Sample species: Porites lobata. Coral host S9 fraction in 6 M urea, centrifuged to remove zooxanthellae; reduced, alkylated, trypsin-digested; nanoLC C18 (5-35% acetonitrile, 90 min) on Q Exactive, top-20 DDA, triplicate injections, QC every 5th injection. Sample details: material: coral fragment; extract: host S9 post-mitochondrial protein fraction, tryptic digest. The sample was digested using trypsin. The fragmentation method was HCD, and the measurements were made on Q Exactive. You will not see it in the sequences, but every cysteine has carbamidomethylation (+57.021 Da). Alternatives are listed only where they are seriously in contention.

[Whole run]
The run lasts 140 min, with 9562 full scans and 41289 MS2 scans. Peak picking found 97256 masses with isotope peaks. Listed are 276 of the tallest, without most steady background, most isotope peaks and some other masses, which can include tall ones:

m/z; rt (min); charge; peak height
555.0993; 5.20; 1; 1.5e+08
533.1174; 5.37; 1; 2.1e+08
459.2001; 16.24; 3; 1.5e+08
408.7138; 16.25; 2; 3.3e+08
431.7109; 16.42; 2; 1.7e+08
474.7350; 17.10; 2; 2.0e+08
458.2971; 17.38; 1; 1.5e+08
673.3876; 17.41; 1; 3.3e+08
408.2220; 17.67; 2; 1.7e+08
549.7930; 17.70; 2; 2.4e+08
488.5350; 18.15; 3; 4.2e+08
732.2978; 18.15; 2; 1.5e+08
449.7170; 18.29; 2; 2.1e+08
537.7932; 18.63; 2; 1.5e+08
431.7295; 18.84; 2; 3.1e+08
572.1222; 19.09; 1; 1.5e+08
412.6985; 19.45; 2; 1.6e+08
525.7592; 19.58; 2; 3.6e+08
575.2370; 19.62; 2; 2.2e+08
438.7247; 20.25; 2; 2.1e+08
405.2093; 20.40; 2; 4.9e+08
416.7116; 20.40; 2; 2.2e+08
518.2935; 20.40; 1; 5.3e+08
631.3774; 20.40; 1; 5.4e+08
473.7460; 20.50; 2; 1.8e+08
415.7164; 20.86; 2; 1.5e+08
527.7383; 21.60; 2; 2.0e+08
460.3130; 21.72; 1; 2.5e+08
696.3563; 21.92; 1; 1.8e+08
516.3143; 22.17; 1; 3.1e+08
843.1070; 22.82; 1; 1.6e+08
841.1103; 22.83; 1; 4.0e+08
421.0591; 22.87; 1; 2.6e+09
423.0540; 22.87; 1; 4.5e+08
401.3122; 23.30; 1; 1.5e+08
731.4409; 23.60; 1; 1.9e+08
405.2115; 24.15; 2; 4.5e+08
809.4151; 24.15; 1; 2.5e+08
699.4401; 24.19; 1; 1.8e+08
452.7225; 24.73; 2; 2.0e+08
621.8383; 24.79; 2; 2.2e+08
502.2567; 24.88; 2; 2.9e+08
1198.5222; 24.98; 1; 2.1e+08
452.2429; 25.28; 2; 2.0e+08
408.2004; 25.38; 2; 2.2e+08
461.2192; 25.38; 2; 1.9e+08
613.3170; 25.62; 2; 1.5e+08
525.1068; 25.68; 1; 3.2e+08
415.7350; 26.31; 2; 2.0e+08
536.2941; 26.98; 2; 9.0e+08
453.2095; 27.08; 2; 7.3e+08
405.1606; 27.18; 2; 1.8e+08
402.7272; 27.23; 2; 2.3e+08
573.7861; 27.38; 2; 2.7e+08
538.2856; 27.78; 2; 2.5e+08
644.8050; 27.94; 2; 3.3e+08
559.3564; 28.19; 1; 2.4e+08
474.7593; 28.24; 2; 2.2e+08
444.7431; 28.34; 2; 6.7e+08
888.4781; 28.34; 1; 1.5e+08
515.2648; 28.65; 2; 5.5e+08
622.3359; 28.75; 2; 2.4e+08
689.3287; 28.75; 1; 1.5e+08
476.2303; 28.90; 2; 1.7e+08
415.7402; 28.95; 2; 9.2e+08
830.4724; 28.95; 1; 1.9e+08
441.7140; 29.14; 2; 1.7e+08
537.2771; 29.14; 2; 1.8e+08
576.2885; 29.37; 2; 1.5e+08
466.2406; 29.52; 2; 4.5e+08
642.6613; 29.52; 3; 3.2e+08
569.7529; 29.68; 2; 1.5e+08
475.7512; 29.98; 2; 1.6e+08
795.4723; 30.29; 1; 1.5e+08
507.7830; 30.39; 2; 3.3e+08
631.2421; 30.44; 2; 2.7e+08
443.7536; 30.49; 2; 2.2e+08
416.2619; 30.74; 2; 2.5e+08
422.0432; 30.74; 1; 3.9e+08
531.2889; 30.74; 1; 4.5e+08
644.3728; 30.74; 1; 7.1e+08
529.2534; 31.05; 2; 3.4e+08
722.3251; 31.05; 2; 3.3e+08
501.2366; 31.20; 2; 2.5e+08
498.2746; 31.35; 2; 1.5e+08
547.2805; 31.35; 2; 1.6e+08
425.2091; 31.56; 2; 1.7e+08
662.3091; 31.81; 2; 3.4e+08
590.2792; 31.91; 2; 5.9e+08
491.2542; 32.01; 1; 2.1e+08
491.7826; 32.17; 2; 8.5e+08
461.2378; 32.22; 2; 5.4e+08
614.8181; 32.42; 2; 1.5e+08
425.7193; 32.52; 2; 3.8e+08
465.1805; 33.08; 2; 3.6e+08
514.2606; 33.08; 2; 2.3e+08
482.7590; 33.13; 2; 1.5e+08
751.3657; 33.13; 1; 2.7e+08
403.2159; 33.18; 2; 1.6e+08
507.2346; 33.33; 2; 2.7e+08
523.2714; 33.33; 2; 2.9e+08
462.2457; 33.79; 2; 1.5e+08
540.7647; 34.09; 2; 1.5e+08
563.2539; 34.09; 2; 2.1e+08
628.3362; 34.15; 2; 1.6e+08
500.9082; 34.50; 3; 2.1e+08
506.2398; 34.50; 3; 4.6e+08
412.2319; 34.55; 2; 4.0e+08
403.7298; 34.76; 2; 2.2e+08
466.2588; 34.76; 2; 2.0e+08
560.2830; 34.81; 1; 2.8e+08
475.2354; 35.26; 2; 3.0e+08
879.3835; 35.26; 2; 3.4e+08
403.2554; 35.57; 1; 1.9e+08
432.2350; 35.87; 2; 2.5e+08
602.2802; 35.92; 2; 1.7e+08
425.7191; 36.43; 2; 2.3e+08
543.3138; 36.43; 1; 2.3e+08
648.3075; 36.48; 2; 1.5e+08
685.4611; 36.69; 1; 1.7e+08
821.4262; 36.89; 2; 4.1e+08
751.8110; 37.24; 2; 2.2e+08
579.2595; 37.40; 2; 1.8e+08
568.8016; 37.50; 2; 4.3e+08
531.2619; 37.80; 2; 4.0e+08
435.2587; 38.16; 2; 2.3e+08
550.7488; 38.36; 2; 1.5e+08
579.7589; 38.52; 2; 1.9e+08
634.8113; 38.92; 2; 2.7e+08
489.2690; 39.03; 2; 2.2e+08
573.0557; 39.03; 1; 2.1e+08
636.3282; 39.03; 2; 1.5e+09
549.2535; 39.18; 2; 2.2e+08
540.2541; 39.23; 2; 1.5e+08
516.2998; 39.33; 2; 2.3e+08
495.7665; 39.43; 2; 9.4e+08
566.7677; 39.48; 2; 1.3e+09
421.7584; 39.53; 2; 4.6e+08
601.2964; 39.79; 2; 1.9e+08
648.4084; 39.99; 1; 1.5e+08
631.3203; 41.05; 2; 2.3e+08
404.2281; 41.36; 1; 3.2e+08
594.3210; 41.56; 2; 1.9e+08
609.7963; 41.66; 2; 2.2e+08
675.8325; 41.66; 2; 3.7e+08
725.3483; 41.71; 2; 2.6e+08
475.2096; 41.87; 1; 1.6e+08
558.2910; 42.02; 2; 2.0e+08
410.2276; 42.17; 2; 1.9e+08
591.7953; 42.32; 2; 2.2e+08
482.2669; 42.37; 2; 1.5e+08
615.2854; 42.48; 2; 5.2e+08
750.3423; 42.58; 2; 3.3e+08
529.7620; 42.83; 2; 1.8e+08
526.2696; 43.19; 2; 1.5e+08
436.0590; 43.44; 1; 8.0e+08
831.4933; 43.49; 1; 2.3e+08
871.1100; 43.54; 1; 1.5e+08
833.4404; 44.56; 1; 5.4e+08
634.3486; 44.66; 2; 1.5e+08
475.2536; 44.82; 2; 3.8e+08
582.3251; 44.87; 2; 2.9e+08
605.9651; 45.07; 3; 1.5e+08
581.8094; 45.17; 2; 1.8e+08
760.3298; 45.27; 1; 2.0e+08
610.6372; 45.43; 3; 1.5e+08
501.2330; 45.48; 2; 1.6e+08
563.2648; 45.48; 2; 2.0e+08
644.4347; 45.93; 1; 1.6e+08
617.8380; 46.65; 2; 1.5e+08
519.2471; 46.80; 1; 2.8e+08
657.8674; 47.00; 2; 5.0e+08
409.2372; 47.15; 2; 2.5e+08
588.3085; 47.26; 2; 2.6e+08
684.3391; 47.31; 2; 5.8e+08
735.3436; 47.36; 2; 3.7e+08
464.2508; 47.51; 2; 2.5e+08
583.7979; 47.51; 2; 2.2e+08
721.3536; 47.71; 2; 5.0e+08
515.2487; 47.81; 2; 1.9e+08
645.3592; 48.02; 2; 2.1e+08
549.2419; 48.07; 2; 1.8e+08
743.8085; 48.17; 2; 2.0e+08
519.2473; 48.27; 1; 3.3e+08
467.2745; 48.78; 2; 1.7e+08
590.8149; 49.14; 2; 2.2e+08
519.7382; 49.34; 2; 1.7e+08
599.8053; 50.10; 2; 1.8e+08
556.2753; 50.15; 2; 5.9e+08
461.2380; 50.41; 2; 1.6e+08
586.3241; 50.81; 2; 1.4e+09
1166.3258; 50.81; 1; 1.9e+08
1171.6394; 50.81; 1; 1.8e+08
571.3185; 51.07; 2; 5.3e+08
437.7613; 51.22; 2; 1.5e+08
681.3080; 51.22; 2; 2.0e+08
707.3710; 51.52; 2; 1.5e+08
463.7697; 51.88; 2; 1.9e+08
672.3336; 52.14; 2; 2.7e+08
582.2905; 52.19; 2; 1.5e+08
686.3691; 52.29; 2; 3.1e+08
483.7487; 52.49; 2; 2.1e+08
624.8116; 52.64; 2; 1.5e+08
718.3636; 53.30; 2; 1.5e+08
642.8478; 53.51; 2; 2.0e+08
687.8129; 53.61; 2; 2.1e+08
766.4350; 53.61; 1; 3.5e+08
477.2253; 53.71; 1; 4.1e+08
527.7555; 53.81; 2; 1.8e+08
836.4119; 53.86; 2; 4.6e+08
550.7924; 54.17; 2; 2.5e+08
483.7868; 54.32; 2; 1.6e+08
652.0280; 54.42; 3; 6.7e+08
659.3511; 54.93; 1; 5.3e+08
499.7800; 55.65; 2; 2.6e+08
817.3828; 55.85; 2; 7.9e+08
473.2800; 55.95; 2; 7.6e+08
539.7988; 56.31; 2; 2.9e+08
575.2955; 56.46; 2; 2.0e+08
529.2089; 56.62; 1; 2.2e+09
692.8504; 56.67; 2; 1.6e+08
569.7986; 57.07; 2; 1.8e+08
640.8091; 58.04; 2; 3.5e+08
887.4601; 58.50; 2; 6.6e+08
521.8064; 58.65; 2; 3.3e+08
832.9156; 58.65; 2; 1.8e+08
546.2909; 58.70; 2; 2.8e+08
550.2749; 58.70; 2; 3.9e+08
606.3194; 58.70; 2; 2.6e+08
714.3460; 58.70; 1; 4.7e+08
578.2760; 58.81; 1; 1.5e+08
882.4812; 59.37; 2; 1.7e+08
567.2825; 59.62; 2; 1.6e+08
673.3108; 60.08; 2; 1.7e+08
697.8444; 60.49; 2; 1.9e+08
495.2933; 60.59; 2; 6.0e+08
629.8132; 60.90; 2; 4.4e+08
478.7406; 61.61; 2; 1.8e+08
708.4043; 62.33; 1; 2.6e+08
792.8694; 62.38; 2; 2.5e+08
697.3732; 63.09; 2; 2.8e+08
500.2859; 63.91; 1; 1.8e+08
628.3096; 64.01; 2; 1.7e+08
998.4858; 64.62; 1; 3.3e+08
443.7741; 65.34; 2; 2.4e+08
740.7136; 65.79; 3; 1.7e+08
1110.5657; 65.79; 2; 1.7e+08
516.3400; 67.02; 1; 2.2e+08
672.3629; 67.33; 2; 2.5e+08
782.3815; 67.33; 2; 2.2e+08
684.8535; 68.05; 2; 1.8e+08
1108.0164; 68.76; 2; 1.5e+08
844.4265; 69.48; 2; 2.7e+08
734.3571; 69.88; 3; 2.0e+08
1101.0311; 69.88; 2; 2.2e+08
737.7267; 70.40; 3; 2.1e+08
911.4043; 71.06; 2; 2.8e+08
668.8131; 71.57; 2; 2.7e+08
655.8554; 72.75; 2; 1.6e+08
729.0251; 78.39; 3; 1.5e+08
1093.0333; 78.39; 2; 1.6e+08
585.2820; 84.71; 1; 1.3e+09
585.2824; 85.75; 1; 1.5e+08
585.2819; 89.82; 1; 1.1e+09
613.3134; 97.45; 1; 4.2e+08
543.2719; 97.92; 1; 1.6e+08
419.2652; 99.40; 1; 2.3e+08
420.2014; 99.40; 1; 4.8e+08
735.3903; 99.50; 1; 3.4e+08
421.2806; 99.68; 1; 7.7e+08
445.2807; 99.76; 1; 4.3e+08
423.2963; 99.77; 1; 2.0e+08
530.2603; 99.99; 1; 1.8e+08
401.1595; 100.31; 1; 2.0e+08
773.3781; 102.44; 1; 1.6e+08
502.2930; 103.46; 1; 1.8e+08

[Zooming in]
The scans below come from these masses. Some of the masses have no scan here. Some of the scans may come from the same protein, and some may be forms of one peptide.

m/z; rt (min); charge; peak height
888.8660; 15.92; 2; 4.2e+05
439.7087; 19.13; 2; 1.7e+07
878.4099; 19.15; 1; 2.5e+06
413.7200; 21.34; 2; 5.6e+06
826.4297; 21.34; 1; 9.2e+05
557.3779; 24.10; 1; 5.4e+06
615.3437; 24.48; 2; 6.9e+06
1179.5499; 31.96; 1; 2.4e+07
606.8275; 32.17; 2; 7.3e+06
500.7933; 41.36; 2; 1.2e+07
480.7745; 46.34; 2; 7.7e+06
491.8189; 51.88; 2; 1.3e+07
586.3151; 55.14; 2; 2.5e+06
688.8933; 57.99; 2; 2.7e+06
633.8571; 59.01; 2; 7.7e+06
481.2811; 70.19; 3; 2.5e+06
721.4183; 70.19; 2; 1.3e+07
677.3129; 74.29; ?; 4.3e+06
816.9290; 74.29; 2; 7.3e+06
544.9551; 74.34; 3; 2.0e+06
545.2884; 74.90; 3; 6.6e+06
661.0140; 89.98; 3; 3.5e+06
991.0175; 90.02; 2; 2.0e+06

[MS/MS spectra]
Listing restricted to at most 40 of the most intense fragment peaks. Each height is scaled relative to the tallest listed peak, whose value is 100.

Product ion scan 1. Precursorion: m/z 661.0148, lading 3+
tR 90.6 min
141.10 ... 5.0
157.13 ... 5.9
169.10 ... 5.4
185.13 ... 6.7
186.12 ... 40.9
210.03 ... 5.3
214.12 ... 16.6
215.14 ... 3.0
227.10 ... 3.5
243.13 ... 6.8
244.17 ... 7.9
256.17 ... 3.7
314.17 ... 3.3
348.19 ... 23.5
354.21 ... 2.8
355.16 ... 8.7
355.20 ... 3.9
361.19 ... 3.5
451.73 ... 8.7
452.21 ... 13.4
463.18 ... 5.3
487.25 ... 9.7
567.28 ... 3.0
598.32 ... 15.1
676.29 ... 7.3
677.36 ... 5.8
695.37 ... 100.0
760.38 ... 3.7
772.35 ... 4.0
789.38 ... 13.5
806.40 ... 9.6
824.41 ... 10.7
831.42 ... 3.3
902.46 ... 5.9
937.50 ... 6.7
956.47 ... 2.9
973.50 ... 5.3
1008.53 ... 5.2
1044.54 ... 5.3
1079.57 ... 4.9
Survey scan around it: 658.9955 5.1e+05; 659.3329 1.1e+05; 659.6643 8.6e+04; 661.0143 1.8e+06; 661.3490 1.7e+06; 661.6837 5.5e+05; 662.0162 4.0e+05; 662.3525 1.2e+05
ID: NVFDEAILAALEPPEQPK
Assignment confidence: confident
Protein: Small monomeric GTPase (PLOB_00016661, A0ABN8NI50)
Fragment assignments:
y6	695.37
a2	186.12
y6(2+)	348.19
b2	214.12
y5	598.32
b7	789.38
internal PPEQ	452.21
y7	824.41
y7-18	806.40
internal PEQ	355.16
y2	244.17
b6	676.29
internal LE	243.13
internal AI	185.13
y8	937.50
b8	902.46
internal AI-28	157.13
y6-18	677.36
b9	973.50
internal FDEA	463.18
b10	1044.54
y9	1008.53
y10	1079.57
b7-17	772.35
y3-17	355.20
internal LAA	256.17
b3	361.19
internal EP	227.10
internal EAI	314.17
internal LE-28	215.14
b9-17	956.47
y3-18	354.21

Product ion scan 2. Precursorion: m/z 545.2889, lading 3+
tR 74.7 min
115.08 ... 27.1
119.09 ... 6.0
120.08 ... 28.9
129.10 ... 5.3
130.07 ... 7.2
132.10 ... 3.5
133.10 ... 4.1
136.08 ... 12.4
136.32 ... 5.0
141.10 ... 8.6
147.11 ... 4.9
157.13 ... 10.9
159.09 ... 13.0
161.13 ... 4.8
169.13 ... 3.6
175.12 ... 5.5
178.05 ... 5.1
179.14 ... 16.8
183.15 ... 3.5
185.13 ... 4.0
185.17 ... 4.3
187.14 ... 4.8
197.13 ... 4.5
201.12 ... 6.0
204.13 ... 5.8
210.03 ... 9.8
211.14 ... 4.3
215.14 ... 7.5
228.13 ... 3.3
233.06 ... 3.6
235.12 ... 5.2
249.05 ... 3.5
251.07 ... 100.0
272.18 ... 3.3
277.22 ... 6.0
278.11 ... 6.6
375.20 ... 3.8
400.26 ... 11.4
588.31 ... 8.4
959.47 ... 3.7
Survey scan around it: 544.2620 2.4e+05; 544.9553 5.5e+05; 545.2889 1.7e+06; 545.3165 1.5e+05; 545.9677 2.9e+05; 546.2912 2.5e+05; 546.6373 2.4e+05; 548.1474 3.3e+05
ID: AIYNVINWANVAER with an M+1 precursor
Assignment confidence: likely
Protein: Superoxide dismutase (PLOB_00028443, A0ABN8NUI1), if the peptide is right
Fragment assignments:
Imm-W	159.09
Imm-Y	136.08
a2	157.13
y5	588.31
y1	175.12
b2	185.13
y3	375.20
y8	959.47

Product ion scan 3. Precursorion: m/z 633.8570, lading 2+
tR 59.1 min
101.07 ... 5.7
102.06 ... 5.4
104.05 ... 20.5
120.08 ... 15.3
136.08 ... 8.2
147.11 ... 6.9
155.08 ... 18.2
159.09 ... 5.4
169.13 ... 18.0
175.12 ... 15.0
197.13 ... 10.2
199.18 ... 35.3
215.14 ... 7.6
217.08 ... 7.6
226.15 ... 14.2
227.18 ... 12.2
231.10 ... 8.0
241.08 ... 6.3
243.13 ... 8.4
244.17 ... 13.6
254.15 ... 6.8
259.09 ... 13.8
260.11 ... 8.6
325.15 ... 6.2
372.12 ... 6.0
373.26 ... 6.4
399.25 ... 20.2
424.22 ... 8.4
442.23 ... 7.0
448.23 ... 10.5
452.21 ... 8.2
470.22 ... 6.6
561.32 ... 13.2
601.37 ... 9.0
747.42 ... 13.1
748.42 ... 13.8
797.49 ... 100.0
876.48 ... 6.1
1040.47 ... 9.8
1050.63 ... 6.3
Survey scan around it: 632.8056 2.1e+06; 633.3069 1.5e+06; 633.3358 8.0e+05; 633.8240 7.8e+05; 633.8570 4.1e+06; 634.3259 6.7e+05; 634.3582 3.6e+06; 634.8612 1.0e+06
ID: TDGPVPVIDVVR
Assignment confidence: probable
Protein: Large ribosomal subunit protein uL15 (PLOB_00005211, A0ABN8QCV6)
Fragment assignments:
y7	797.49
y7(2+)	399.25
y1	175.12
y5	601.37
b5-18	452.21
b2	217.08
a5	442.23
internal GPV	254.15
b5	470.22
y3	373.26
y10	1050.63

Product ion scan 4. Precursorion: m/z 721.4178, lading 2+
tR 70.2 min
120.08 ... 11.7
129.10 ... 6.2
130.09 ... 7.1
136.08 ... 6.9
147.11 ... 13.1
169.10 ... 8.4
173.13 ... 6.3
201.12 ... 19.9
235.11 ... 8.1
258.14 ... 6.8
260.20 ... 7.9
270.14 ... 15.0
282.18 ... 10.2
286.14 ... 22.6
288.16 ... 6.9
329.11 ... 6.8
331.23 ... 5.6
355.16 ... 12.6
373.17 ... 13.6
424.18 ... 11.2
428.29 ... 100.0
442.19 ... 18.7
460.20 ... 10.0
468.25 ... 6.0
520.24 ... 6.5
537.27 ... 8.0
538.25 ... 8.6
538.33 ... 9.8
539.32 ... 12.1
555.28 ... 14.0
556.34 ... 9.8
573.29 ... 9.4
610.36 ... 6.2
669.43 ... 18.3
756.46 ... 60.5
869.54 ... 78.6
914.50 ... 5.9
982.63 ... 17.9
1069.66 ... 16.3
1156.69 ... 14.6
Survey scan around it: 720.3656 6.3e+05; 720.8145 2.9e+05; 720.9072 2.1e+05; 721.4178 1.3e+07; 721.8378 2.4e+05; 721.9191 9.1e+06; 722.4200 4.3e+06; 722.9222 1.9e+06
ID: GDISSIISLQPALK
Assignment confidence: confident
Protein: Superoxide dismutase (PLOB_00028443, A0ABN8NUI1)
Fragment assignments:
y4	428.29
y8	869.54
y7	756.46
b3	286.14
internal IS	201.12
b5-18	442.19
y6	669.43
y9	982.63
y10	1069.66
internal ISS-18	270.14
y11	1156.69
b6-18	555.28
b4	373.17
y1	147.11
b4-18	355.16
y5-17	539.32
internal PAL	282.18
b5	460.20
y5	556.34
b6	573.29
internal PA	169.10
y2	260.20
y1-17	130.09
internal ISS	288.16
a3	258.14
internal IS-28	173.13
y1-18	129.10
y3	331.23

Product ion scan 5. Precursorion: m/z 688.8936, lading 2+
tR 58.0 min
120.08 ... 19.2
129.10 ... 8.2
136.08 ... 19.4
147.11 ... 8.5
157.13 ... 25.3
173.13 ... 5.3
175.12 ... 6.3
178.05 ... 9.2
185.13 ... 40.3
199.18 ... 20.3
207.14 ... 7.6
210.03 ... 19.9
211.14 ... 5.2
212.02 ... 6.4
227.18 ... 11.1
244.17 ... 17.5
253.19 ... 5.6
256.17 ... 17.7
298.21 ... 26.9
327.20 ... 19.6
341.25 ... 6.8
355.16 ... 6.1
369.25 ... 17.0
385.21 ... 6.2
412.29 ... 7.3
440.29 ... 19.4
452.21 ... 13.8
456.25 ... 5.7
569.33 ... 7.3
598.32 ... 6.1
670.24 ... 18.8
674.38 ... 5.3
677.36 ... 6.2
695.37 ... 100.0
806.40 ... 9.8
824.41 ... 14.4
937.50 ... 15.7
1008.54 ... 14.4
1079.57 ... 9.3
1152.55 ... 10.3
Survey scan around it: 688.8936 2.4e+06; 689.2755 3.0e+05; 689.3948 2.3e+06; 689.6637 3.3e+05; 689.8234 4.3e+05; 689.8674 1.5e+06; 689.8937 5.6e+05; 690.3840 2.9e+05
Against scan 1, this peptide measures about 604.25 Da lighter. Recurring here: that scan's y2, y5, y6, y7, y8, y9 and y10. Shifted by that mass: scan 1's b7 to 185.13 (b2 here), b8 to 298.21 (b3 here), b9 to 369.25 (b4 here), b10 to 440.29 (b5 here).
ID: AILAALEPPEQPK
Assignment confidence: confident
Protein: Small monomeric GTPase (PLOB_00016661, A0ABN8NI50)
Fragment assignments:
y6	695.37
b2	185.13
b3	298.21
a2	157.13
internal IL-28	199.18
b5	440.29
internal LAA	256.17
y2	244.17
b4	369.25
y8	937.50
y9	1008.54
y7	824.41
internal PPEQ	452.21
internal IL	227.18
y7-18	806.40
y10	1079.57
y1	147.11
y1-18	129.10
a5	412.29
a4	341.25
y6-18	677.36
internal AALE	385.21
internal PEQ	355.16
y5	598.32

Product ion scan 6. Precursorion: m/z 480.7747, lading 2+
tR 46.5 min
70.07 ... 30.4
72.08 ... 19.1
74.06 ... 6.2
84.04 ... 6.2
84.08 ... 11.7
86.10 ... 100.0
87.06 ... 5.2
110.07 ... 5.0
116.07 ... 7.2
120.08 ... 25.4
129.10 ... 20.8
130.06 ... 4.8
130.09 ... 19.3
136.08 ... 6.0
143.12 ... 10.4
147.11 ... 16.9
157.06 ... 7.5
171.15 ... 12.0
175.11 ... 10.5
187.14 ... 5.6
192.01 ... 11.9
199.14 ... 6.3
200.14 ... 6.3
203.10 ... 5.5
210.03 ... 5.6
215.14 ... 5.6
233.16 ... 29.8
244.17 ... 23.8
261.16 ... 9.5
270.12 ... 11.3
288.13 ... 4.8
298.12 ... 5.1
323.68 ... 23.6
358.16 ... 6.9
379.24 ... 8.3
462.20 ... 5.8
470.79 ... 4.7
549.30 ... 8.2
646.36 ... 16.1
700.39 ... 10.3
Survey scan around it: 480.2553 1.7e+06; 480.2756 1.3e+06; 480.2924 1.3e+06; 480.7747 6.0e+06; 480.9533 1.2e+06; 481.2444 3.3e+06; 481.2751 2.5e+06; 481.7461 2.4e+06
ID: IFVEEVPK
Assignment confidence: possible
Protein: CTHRC1 C-terminal domain-containing protein (PLOB_00022643, A0ABN8RLV0), if the peptide is right
Fragment assignments:
Imm-L/I	86.10
Imm-P	70.07
a2	233.16
Imm-F	120.08
y2	244.17
y1-18	129.10
y1-17	130.09
Imm-V	72.08
y1	147.11
Imm-K-17	84.08
y6	700.39
b2	261.16
internal VEE	358.16
Imm-E-18	84.04

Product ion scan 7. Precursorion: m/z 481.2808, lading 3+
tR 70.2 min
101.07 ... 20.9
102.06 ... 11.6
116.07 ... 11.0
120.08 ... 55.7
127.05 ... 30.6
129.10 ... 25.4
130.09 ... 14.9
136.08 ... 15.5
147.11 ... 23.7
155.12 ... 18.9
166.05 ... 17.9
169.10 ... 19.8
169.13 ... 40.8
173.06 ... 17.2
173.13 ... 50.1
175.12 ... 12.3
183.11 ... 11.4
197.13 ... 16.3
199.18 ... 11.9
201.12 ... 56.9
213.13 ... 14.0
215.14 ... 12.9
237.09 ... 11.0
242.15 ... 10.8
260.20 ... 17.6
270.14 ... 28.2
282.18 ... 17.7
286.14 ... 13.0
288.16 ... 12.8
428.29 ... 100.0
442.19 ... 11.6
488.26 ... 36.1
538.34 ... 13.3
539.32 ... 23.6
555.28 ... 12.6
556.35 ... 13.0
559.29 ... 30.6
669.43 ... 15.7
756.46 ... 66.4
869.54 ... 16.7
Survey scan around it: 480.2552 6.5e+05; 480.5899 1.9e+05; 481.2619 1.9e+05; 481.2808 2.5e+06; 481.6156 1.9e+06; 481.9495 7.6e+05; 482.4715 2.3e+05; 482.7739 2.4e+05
The same neutral mass as scan 4, at another charge and at about the same time. The peaks in common include that scan's b3, y1, y2, y4, y5, y6, y7 and y8.
ID: GDISSIISLQPALK
Assignment confidence: confident
Protein: Superoxide dismutase (PLOB_00028443, A0ABN8NUI1)
Fragment assignments:
y4	428.29
y7	756.46
internal ISS-18	270.14
y1-18	129.10
y1	147.11
y5-17	539.32
Imm-Q	101.07
internal PAL	282.18
y2	260.20
b2	173.06
y8	869.54
y6	669.43
y1-17	130.09
b3	286.14
y5	556.35
internal ISS	288.16
b6-18	555.28
b5-18	442.19

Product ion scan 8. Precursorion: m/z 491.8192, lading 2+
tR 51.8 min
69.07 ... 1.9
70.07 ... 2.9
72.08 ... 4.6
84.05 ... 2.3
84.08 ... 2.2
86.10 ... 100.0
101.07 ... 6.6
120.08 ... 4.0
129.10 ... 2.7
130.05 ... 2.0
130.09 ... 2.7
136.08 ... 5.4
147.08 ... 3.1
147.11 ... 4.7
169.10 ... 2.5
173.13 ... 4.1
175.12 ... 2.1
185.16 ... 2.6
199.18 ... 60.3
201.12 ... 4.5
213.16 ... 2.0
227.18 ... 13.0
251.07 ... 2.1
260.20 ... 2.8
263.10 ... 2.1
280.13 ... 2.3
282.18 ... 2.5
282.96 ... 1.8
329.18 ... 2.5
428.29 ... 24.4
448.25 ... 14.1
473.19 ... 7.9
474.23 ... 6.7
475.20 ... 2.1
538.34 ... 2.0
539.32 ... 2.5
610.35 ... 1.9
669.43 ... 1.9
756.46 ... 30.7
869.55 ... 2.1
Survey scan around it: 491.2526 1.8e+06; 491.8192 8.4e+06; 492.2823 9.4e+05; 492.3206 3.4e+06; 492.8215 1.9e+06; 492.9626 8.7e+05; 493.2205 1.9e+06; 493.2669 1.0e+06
Relative to scan 7, the neutral mass is about 459.20 Da lighter. The peaks in common include scan 7's y1, y2, y4, y6, y7 and y8.
ID: IISLQPALK
Assignment confidence: confident
Protein: Superoxide dismutase (PLOB_00028443, A0ABN8NUI1)
Fragment assignments:
Imm-L/I	86.10
a2	199.18
y7	756.46
y4	428.29
b2	227.18
Imm-Q	101.07
y1	147.11
internal IS	201.12
internal IS-28	173.13
Imm-P	70.07
y2	260.20
y1-18	129.10
y1-17	130.09
y5-17	539.32
internal PAL	282.18
internal SLQ	329.18
internal PA	169.10
Imm-Q-17	84.05
Imm-K-17	84.08
y8	869.55
y6	669.43

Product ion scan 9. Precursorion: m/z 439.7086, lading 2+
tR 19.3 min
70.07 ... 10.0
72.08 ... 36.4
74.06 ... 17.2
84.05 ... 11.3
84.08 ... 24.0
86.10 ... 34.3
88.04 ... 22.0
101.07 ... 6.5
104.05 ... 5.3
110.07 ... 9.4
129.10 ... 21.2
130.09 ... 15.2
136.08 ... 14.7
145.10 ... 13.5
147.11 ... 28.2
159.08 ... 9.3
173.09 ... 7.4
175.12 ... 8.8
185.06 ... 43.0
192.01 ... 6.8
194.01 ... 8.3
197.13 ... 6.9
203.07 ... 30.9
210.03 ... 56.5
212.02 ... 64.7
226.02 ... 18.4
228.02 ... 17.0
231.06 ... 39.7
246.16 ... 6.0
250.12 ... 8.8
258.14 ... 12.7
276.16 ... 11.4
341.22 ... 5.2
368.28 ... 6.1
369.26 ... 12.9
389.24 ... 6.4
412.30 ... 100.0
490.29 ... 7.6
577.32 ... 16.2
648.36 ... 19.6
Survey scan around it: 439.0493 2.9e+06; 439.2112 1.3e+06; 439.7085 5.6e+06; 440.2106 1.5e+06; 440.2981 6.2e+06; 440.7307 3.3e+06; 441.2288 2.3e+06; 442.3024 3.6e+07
ID: DDASTIEK
Assignment confidence: confident
Protein: Small monomeric GTPase (PLOB_00016661, A0ABN8NI50)
Fragment assignments:
b2	231.06
Imm-L/I	86.10
a2	203.07
y1	147.11
Imm-K-17	84.08
a1	88.04
y1-18	129.10
y6	648.36
Imm-T	74.06
y5	577.32
y1-17	130.09
y2-18	258.14
y2	276.16
Imm-E-18	84.05
y4	490.29
y3	389.24

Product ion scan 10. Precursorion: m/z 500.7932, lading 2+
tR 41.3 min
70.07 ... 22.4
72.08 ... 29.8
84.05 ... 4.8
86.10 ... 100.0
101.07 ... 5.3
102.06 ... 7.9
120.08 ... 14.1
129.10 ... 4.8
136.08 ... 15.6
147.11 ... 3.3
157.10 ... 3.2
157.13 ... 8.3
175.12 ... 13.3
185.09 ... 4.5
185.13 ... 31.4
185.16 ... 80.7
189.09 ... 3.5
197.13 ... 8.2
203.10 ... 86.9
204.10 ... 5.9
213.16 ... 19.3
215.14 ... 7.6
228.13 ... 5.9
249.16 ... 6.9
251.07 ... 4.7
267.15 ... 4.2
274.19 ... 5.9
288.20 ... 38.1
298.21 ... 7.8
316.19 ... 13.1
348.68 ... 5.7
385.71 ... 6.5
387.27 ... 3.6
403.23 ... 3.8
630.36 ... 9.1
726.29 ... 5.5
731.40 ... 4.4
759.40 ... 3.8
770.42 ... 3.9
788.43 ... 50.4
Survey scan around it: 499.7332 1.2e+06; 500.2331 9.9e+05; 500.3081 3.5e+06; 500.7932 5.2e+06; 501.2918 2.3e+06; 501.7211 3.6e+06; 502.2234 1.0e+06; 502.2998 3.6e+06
ID: LVGTQVDLR
Assignment confidence: confident
Protein: Small monomeric GTPase (PLOB_00016661, A0ABN8NI50)
Fragment assignments:
Imm-L/I	86.10
a2	185.16
y7	788.43
y2	288.20
Imm-V	72.08
b2	213.16
y1	175.12
y5	630.36
y7-18(2+)	385.71
internal QV	228.13
Imm-Q	101.07
internal VG-28	129.10
Imm-Q-17	84.05
y6	731.40
y7-18	770.42
y3	403.23
internal VG	157.10

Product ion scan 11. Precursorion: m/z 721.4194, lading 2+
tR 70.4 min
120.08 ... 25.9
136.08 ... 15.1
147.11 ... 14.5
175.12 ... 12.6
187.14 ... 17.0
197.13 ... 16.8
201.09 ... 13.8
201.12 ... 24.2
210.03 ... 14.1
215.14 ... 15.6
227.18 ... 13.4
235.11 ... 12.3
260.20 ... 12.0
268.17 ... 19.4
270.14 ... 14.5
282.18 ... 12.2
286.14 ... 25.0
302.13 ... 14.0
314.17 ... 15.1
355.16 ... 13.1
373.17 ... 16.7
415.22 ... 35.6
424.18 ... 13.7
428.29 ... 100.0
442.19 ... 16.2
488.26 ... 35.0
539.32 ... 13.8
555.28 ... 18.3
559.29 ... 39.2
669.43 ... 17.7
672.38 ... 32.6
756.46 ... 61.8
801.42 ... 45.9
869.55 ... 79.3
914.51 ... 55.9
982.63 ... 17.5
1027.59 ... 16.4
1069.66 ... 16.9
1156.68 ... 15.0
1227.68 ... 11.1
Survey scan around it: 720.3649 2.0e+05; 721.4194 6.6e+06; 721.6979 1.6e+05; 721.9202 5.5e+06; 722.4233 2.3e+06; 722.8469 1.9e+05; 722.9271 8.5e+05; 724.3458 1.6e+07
Same precursor as scan 4 and at about the same time. Recurring here: that scan's y1, y2, y4, y6, y7, y8, y9 and y10.
ID: GDISSIISLQPALK
Assignment confidence: confident
Protein: Superoxide dismutase (PLOB_00028443, A0ABN8NUI1)
Fragment assignments:
y4	428.29
y8	869.55
y7	756.46
b3	286.14
internal IS	201.12
b6-18	555.28
y6	669.43
y9	982.63
y10	1069.66
b4	373.17
b5-18	442.19
y1	147.11
y5-17	539.32
internal II	227.18
b4-18	355.16
internal PAL	282.18
y2	260.20

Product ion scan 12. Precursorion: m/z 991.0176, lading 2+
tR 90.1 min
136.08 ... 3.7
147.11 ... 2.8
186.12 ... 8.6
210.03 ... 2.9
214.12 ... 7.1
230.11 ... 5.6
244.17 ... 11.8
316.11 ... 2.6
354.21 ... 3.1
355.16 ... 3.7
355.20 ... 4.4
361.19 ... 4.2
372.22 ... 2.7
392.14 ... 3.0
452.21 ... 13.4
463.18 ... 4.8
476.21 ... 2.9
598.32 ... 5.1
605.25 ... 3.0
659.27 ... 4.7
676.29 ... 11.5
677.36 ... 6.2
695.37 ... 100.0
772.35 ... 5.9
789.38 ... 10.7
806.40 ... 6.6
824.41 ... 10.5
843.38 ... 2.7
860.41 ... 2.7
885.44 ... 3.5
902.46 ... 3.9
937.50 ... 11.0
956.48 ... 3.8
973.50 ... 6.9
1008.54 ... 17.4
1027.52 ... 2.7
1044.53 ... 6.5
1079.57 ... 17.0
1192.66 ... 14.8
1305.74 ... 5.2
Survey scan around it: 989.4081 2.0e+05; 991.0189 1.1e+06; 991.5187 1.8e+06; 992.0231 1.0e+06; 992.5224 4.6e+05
Same neutral mass as scan 1, at another charge. Shared peaks include that scan's b10, y2, y5, y6, y7, y8, y9 and y10.
ID: NVFDEAILAALEPPEQPK
Assignment confidence: confident
Protein: Small monomeric GTPase (PLOB_00016661, A0ABN8NI50)
Fragment assignments:
y6	695.37
y9	1008.54
y10	1079.57
y11	1192.66
internal PPEQ	452.21
y2	244.17
b6	676.29
y8	937.50
b7	789.38
y7	824.41
a2	186.12
b2	214.12
b9	973.50
y7-18	806.40
b10	1044.53
y6-18	677.36
b7-17	772.35
y12	1305.74
y5	598.32
internal FDEA	463.18
b6-17	659.27
y3-17	355.20
b3	361.19
b8	902.46
b9-17	956.48
internal PEQ	355.16
b8-17	885.44
y3-18	354.21
internal FDE	392.14
b5	605.25
b4	476.21
y1	147.11
b10-17	1027.52
y3	372.22
internal DEA	316.11

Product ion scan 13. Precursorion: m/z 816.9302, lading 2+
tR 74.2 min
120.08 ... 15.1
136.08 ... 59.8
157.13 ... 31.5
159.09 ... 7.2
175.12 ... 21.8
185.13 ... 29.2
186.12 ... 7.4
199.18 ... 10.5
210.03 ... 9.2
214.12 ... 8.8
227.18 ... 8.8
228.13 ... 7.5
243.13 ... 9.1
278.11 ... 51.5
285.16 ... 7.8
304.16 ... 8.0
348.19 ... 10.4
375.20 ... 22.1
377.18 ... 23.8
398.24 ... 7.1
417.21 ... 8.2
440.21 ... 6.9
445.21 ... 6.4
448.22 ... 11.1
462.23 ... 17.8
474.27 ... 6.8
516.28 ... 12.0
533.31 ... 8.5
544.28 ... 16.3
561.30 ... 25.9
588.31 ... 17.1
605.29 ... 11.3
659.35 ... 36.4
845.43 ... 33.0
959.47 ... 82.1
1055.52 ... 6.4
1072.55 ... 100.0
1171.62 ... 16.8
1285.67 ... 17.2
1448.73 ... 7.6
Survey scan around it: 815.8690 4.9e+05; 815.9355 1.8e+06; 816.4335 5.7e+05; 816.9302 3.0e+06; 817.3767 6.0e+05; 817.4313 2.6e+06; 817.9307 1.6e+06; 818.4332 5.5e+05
ID: AIYNVINWANVAER
Assignment confidence: confident
Protein: Superoxide dismutase (PLOB_00028443, A0ABN8NUI1)
Fragment assignments:
y9	1072.55
y8	959.47
Imm-Y	136.08
internal YN	278.11
y6	659.35
y7	845.43
a2	157.13
b2	185.13
b5	561.30
internal YNV	377.18
y3	375.20
y1	175.12
b4	462.23
y11	1285.67
y5	588.31
y10	1171.62
b5-17	544.28
b3	348.19
internal NV	214.12
a5	533.31
y2	304.16
internal ANV	285.16
y12	1448.73
internal IN	228.13
internal NV-28	186.12
Imm-W	159.09
y4	474.27
y9-17	1055.52
b4-17	445.21

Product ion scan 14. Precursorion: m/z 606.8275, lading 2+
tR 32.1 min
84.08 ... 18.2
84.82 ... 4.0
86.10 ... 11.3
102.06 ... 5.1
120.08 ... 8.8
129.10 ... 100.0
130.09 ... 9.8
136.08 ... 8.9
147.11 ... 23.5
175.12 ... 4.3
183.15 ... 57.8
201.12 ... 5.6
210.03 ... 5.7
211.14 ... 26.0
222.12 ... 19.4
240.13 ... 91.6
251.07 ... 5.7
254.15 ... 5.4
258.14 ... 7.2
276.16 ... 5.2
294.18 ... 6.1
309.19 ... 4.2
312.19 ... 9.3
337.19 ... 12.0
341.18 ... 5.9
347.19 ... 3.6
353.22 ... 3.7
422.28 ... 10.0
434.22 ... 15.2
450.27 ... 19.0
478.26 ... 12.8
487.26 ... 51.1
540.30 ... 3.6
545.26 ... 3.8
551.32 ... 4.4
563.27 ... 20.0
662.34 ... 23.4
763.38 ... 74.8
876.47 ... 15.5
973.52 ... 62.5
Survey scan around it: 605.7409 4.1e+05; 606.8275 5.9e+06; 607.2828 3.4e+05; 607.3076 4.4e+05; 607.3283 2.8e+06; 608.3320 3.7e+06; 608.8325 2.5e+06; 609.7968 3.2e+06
ID: [Gln->pyro-Glu]-QKPITVESAEK
Assignment confidence: confident
Protein: Small monomeric GTPase (PLOB_00016661, A0ABN8NI50)
Fragment assignments:
y1-18	129.10
b2	240.13
y7	763.38
y9	973.52
internal PI-28	183.15
y9(2+)	487.26
internal PI	211.14
y1	147.11
y6	662.34
y5	563.27
b2-18	222.12
b4	450.27
Imm-K-17	84.08
y8	876.47
y4	434.22
y9-18(2+)	478.26
b3	337.19
Imm-L/I	86.10
a4	422.28
y1-17	130.09
internal PIT	312.19
y2-18	258.14
internal PIT-18	294.18
internal TV	201.12
y2	276.16
Imm-E	102.06
b5	551.32
a3	309.19
y5-18	545.26
y3	347.19
internal PITVE	540.30

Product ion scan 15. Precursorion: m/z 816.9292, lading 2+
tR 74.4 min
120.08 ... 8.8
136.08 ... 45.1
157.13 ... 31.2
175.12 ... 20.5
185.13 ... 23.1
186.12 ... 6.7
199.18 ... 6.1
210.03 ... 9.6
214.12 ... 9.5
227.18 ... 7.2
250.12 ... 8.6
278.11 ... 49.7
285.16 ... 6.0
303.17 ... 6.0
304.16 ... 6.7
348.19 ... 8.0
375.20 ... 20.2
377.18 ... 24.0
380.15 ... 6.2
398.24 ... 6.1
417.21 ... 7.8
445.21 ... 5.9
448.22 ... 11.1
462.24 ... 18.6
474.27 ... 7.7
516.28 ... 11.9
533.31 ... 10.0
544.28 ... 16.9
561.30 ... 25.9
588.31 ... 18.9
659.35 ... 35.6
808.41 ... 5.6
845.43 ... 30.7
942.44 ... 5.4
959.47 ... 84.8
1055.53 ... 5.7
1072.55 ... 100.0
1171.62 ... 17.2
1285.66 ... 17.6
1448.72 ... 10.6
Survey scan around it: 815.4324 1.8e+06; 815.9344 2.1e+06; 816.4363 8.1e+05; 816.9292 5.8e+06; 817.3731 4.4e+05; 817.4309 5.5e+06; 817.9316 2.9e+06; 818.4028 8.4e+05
Same precursor as scan 13 and at about the same time. The peaks in common include that scan's y5, y6, y7, y8, y9, y10, y11 and y12.
ID: AIYNVINWANVAER
Assignment confidence: confident
Protein: Superoxide dismutase (PLOB_00028443, A0ABN8NUI1)
Fragment assignments:
y9	1072.55
y8	959.47
internal YN	278.11
Imm-Y	136.08
y6	659.35
a2	157.13
y7	845.43
b5	561.30
internal YNV	377.18
b2	185.13
y1	175.12
y3	375.20
y5	588.31
b4	462.24
y11	1285.66
y10	1171.62
b5-17	544.28
y12	1448.72
a5	533.31
internal NV	214.12
internal YN-28	250.12
b3	348.19
y4	474.27
y2	304.16
internal NV-28	186.12
internal ANV	285.16
b4-17	445.21
y9-17	1055.53
parent-17(2+)	808.41
y8-17	942.44

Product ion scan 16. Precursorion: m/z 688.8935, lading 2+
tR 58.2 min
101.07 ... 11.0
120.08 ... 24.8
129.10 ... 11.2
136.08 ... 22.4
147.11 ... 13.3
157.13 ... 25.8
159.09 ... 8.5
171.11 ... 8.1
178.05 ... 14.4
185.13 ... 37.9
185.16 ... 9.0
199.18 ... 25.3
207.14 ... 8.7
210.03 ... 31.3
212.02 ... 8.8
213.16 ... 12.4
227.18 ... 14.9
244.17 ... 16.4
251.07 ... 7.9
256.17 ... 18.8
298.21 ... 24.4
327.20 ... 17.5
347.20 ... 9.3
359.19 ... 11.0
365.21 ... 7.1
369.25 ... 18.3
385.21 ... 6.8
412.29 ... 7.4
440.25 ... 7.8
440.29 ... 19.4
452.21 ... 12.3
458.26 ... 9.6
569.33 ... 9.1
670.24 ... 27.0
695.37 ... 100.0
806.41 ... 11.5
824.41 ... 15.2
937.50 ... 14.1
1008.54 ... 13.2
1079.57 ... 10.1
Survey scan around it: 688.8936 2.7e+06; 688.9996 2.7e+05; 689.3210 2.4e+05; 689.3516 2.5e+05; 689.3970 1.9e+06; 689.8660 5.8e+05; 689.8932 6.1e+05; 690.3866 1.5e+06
Same precursor as scan 5 and at about the same time. Recurring here: that scan's b5, y1, y2, y6, y7, y8, y9 and y10.
ID: AILAALEPPEQPK
Assignment confidence: confident
Protein: Small monomeric GTPase (PLOB_00016661, A0ABN8NI50)
Fragment assignments:
y6	695.37
b2	185.13
a2	157.13
internal IL-28	199.18
b3	298.21
b5	440.29
internal LAA	256.17
b4	369.25
y2	244.17
y7	824.41
internal IL	227.18
y8	937.50
y1	147.11
y9	1008.54
internal PPEQ	452.21
y7-18	806.41
y1-18	129.10
Imm-Q	101.07
y10	1079.57
a5	412.29
internal AALE	385.21

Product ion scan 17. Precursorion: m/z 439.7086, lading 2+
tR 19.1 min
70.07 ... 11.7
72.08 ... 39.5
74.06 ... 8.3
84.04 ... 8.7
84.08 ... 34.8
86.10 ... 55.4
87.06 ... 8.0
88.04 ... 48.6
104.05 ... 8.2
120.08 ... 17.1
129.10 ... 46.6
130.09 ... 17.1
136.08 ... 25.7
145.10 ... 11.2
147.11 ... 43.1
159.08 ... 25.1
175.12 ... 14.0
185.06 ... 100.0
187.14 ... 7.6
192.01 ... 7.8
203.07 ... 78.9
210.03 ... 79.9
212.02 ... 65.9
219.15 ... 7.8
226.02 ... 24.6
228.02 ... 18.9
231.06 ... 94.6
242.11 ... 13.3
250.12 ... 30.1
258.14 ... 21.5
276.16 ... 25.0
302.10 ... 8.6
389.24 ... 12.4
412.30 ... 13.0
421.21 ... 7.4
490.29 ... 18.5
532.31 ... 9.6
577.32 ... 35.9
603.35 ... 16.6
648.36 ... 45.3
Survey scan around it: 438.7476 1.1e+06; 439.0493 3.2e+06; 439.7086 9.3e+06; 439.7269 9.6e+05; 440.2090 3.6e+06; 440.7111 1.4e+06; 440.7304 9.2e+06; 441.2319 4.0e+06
The same precursor as scan 9 and at about the same time. The peaks in common include that scan's b2, y1, y2, y3, y4, y5 and y6.
ID: DDASTIEK
Assignment confidence: confident
Protein: Small monomeric GTPase (PLOB_00016661, A0ABN8NI50)
Fragment assignments:
b2	231.06
a2	203.07
Imm-L/I	86.10
a1	88.04
y1-18	129.10
y6	648.36
y1	147.11
y5	577.32
Imm-K-17	84.08
internal AS	159.08
y2	276.16
y2-18	258.14
y4	490.29
y1-17	130.09
y3	389.24
Imm-E-18	84.04
b3	302.10
Imm-T	74.06

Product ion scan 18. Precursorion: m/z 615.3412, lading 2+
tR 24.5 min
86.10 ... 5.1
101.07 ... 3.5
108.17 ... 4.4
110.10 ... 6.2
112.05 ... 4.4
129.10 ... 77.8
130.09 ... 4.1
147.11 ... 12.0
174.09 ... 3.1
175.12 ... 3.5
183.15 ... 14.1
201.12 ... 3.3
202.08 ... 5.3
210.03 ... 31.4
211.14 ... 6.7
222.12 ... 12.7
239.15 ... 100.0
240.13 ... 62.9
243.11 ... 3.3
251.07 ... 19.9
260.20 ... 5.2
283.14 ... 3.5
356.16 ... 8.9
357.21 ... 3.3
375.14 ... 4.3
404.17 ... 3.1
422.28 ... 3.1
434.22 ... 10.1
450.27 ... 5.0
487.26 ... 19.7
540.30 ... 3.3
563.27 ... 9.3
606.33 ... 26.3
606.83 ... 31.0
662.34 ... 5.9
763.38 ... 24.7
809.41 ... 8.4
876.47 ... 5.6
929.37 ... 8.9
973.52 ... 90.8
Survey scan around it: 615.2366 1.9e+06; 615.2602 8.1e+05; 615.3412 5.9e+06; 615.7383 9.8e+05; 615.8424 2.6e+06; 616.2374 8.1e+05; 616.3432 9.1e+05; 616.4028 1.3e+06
Compared with scan 14, this peptide measures about 17.03 Da heavier. Recurring here: that scan's y1, y4, y5, y6, y7, y8, y9 and y9(2+).
ID: QKPITVESAEK
Assignment confidence: confident
Protein: Small monomeric GTPase (PLOB_00016661, A0ABN8NI50)
Fragment assignments:
b2-18	239.15
y9	973.52
y1-18	129.10
b2-17	240.13
parent-17(2+)	606.83
parent-18(2+)	606.33
y7	763.38
y9(2+)	487.26
internal PI-28	183.15
y1	147.11
y4	434.22
y5	563.27
internal PI	211.14
y6	662.34
y8	876.47
Imm-L/I	86.10
b4-17	450.27
y1-17	130.09
a1	101.07
internal TV	201.12
internal PITVE	540.30

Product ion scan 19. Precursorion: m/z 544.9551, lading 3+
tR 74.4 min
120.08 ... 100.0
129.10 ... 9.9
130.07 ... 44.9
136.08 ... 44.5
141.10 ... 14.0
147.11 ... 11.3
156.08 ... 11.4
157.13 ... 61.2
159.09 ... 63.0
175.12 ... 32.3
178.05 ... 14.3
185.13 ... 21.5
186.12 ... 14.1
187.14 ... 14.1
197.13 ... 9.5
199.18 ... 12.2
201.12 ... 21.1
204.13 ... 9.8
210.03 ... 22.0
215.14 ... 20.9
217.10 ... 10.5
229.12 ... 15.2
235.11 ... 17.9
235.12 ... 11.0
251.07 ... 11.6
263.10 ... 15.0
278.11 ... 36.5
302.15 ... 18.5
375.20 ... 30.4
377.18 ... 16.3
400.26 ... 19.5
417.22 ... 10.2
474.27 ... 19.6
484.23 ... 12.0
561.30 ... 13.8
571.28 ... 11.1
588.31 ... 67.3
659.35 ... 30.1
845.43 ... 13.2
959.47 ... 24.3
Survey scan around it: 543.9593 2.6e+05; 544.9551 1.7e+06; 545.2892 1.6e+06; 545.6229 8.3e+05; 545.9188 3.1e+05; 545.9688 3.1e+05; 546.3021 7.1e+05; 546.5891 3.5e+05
The same neutral mass as scan 15, in a different charge state and at about the same time. The peaks in common include scan 15's b5, y1, y3, y4, y5, y6, y7 and y8.
ID: AIYNVINWANVAER
Assignment confidence: confident
Protein: Superoxide dismutase (PLOB_00028443, A0ABN8NUI1)
Fragment assignments:
y5	588.31
Imm-W	159.09
a2	157.13
Imm-Y	136.08
internal YN	278.11
y1	175.12
y3	375.20
y6	659.35
y8	959.47
b2	185.13
y4	474.27
internal YNV	377.18
b5	561.30
y7	845.43
y5-17	571.28

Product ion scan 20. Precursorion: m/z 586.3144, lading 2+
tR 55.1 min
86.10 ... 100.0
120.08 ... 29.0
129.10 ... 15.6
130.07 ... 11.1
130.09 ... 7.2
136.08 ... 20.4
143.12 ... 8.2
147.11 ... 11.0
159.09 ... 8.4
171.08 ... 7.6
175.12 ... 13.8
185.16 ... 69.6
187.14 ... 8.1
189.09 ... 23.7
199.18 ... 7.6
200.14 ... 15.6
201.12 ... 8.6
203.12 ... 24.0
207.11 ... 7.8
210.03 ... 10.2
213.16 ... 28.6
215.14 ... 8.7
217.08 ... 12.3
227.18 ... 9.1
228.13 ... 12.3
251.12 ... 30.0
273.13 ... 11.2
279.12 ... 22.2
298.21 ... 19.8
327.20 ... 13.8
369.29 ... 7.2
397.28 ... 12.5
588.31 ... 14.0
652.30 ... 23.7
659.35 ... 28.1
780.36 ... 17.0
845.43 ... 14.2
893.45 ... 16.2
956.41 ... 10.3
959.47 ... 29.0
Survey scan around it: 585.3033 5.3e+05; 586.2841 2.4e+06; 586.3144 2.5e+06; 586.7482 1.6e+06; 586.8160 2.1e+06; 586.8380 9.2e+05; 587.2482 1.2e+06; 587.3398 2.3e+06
Compared with scan 19, the neutral mass is about 461.23 Da lighter. The peaks in common include that scan's y1, y5, y6, y7 and y8.
ID: VINWANVAER
Assignment confidence: confident
Protein: Superoxide dismutase (PLOB_00028443, A0ABN8NUI1)
Fragment assignments:
Imm-L/I	86.10
a2	185.16
y8	959.47
b2	213.16
y6	659.35
internal IN-28	200.14
y7	845.43
y5	588.31
b3	327.20
y1	175.12
internal IN	228.13
Imm-W	159.09

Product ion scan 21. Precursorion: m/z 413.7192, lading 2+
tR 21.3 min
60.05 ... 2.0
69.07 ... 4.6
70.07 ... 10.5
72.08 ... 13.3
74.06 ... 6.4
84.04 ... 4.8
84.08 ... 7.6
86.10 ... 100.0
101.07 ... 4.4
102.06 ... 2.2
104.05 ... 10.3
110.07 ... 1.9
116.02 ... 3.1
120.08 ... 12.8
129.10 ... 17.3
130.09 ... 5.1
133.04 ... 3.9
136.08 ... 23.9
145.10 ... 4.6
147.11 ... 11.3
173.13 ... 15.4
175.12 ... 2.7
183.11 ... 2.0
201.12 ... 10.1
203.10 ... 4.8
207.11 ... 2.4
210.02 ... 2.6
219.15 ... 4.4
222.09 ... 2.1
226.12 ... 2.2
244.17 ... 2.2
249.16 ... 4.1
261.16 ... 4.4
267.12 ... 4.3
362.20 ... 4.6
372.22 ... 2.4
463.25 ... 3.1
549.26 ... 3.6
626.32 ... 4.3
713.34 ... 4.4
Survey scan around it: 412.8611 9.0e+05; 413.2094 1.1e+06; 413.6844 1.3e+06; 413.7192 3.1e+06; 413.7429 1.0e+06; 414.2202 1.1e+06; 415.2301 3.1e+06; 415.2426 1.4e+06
ID: ISYTTNK
Assignment confidence: confident
Protein: Small monomeric GTPase (PLOB_00016661, A0ABN8NI50)
Fragment assignments:
Imm-L/I	86.10
Imm-Y	136.08
y1-18	129.10
a2	173.13
y1	147.11
b2	201.12
Imm-K-17	84.08
Imm-T	74.06
y1-17	130.09
internal TT	203.10
y3	362.20
y6	713.34
y2	261.16
y5	626.32
y4	463.25
Imm-S	60.05
b2-18	183.11

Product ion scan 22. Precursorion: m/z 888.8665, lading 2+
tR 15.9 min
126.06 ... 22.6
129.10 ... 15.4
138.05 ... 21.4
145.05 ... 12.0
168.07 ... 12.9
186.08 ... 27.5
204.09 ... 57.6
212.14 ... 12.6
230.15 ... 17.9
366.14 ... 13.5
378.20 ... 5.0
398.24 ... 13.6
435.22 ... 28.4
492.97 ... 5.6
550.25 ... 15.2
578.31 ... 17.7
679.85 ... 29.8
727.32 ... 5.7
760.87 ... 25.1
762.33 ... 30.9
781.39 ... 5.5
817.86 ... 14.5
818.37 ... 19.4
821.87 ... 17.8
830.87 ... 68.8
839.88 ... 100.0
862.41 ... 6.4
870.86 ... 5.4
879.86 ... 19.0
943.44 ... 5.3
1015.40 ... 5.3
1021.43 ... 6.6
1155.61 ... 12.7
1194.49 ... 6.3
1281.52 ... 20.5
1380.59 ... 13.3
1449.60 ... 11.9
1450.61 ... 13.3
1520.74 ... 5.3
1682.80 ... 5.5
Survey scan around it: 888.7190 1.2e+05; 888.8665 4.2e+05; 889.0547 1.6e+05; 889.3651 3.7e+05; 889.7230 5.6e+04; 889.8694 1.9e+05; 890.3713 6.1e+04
ID: no peptide assigned

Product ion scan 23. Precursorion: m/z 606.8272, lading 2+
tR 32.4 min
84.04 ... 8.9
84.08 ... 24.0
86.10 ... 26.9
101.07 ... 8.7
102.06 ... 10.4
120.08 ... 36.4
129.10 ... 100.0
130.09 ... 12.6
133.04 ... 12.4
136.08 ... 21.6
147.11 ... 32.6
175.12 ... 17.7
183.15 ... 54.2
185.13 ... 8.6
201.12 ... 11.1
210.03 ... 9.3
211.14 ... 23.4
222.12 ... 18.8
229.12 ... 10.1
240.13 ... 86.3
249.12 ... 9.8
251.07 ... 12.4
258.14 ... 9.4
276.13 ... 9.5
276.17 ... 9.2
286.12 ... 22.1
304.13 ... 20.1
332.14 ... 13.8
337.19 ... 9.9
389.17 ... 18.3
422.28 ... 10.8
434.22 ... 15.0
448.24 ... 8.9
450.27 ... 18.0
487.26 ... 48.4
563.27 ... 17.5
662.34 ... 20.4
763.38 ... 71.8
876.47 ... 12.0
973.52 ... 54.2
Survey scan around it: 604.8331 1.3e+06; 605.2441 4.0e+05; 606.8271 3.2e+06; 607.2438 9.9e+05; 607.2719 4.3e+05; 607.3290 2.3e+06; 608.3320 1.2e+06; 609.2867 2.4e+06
Same precursor as scan 14 and at about the same time. Recurring here: scan 14's y1, y4, y5, y6, y7, y8, y9 and y9(2+).
ID: [Gln->pyro-Glu]-QKPITVESAEK
Assignment confidence: confident
Protein: Small monomeric GTPase (PLOB_00016661, A0ABN8NI50)
Fragment assignments:
y1-18	129.10
b2	240.13
y7	763.38
internal PI-28	183.15
y9	973.52
y9(2+)	487.26
y1	147.11
Imm-L/I	86.10
Imm-K-17	84.08
internal PI	211.14
y6	662.34
b2-18	222.12
b4	450.27
y5	563.27
y4	434.22
y1-17	130.09
y8	876.47
internal TV	201.12
a4	422.28
Imm-E	102.06
internal VE	229.12
b3	337.19
y2-18	258.14
a1	84.04
Imm-Q	101.07

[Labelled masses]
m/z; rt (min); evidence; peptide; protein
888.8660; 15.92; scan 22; unknown; -
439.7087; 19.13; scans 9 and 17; DDASTIEK; Small monomeric GTPase (A0ABN8NI50)
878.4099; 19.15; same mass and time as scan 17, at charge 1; DDASTIEK; Small monomeric GTPase (A0ABN8NI50)
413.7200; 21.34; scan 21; ISYTTNK; Small monomeric GTPase (A0ABN8NI50)
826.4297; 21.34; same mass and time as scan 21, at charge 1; ISYTTNK; Small monomeric GTPase (A0ABN8NI50)
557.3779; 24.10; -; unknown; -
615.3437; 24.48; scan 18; QKPITVESAEK; Small monomeric GTPase (A0ABN8NI50)
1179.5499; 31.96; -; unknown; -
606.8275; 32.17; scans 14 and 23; [Gln->pyro-Glu]-QKPITVESAEK; Small monomeric GTPase (A0ABN8NI50)
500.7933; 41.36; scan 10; LVGTQVDLR; Small monomeric GTPase (A0ABN8NI50)
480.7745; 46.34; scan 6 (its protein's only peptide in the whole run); IFVEEVPK (only a guess); CTHRC1 C-terminal domain-containing protein (A0ABN8RLV0), if the peptide is right (rests on one peptide)
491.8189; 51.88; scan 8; IISLQPALK; Superoxide dismutase (A0ABN8NUI1)
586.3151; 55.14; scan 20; VINWANVAER; Superoxide dismutase (A0ABN8NUI1)
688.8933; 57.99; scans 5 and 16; AILAALEPPEQPK; Small monomeric GTPase (A0ABN8NI50)
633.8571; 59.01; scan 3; TDGPVPVIDVVR; Large ribosomal subunit protein uL15 (A0ABN8QCV6)
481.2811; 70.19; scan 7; GDISSIISLQPALK; Superoxide dismutase (A0ABN8NUI1)
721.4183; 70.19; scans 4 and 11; GDISSIISLQPALK; Superoxide dismutase (A0ABN8NUI1)
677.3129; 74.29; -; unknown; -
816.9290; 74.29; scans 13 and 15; AIYNVINWANVAER; Superoxide dismutase (A0ABN8NUI1)
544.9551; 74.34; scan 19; AIYNVINWANVAER; Superoxide dismutase (A0ABN8NUI1)
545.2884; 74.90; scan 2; AIYNVINWANVAER with an M+1 precursor (uncertain); Superoxide dismutase (A0ABN8NUI1), if the peptide is right
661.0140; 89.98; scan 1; NVFDEAILAALEPPEQPK; Small monomeric GTPase (A0ABN8NI50)
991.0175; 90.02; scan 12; NVFDEAILAALEPPEQPK; Small monomeric GTPase (A0ABN8NI50)

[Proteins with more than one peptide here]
- Scans 1, 5, 9, 10, 12, 14, 16, 17, 18, 21 and 23: 6 peptides of Small monomeric GTPase (PLOB_00016661, A0ABN8NI50). These scans cover residues 21-27, 112-120, 134-144, 167-184 and 301-308 of its 371 residues.
- Scans 4, 7, 8, 11, 13, 15, 19 and 20: 4 peptides of Superoxide dismutase (PLOB_00028443, A0ABN8NUI1). These scans cover residues 78-91 and 205-218 of its 224 residues. Scan 2 may belong here too.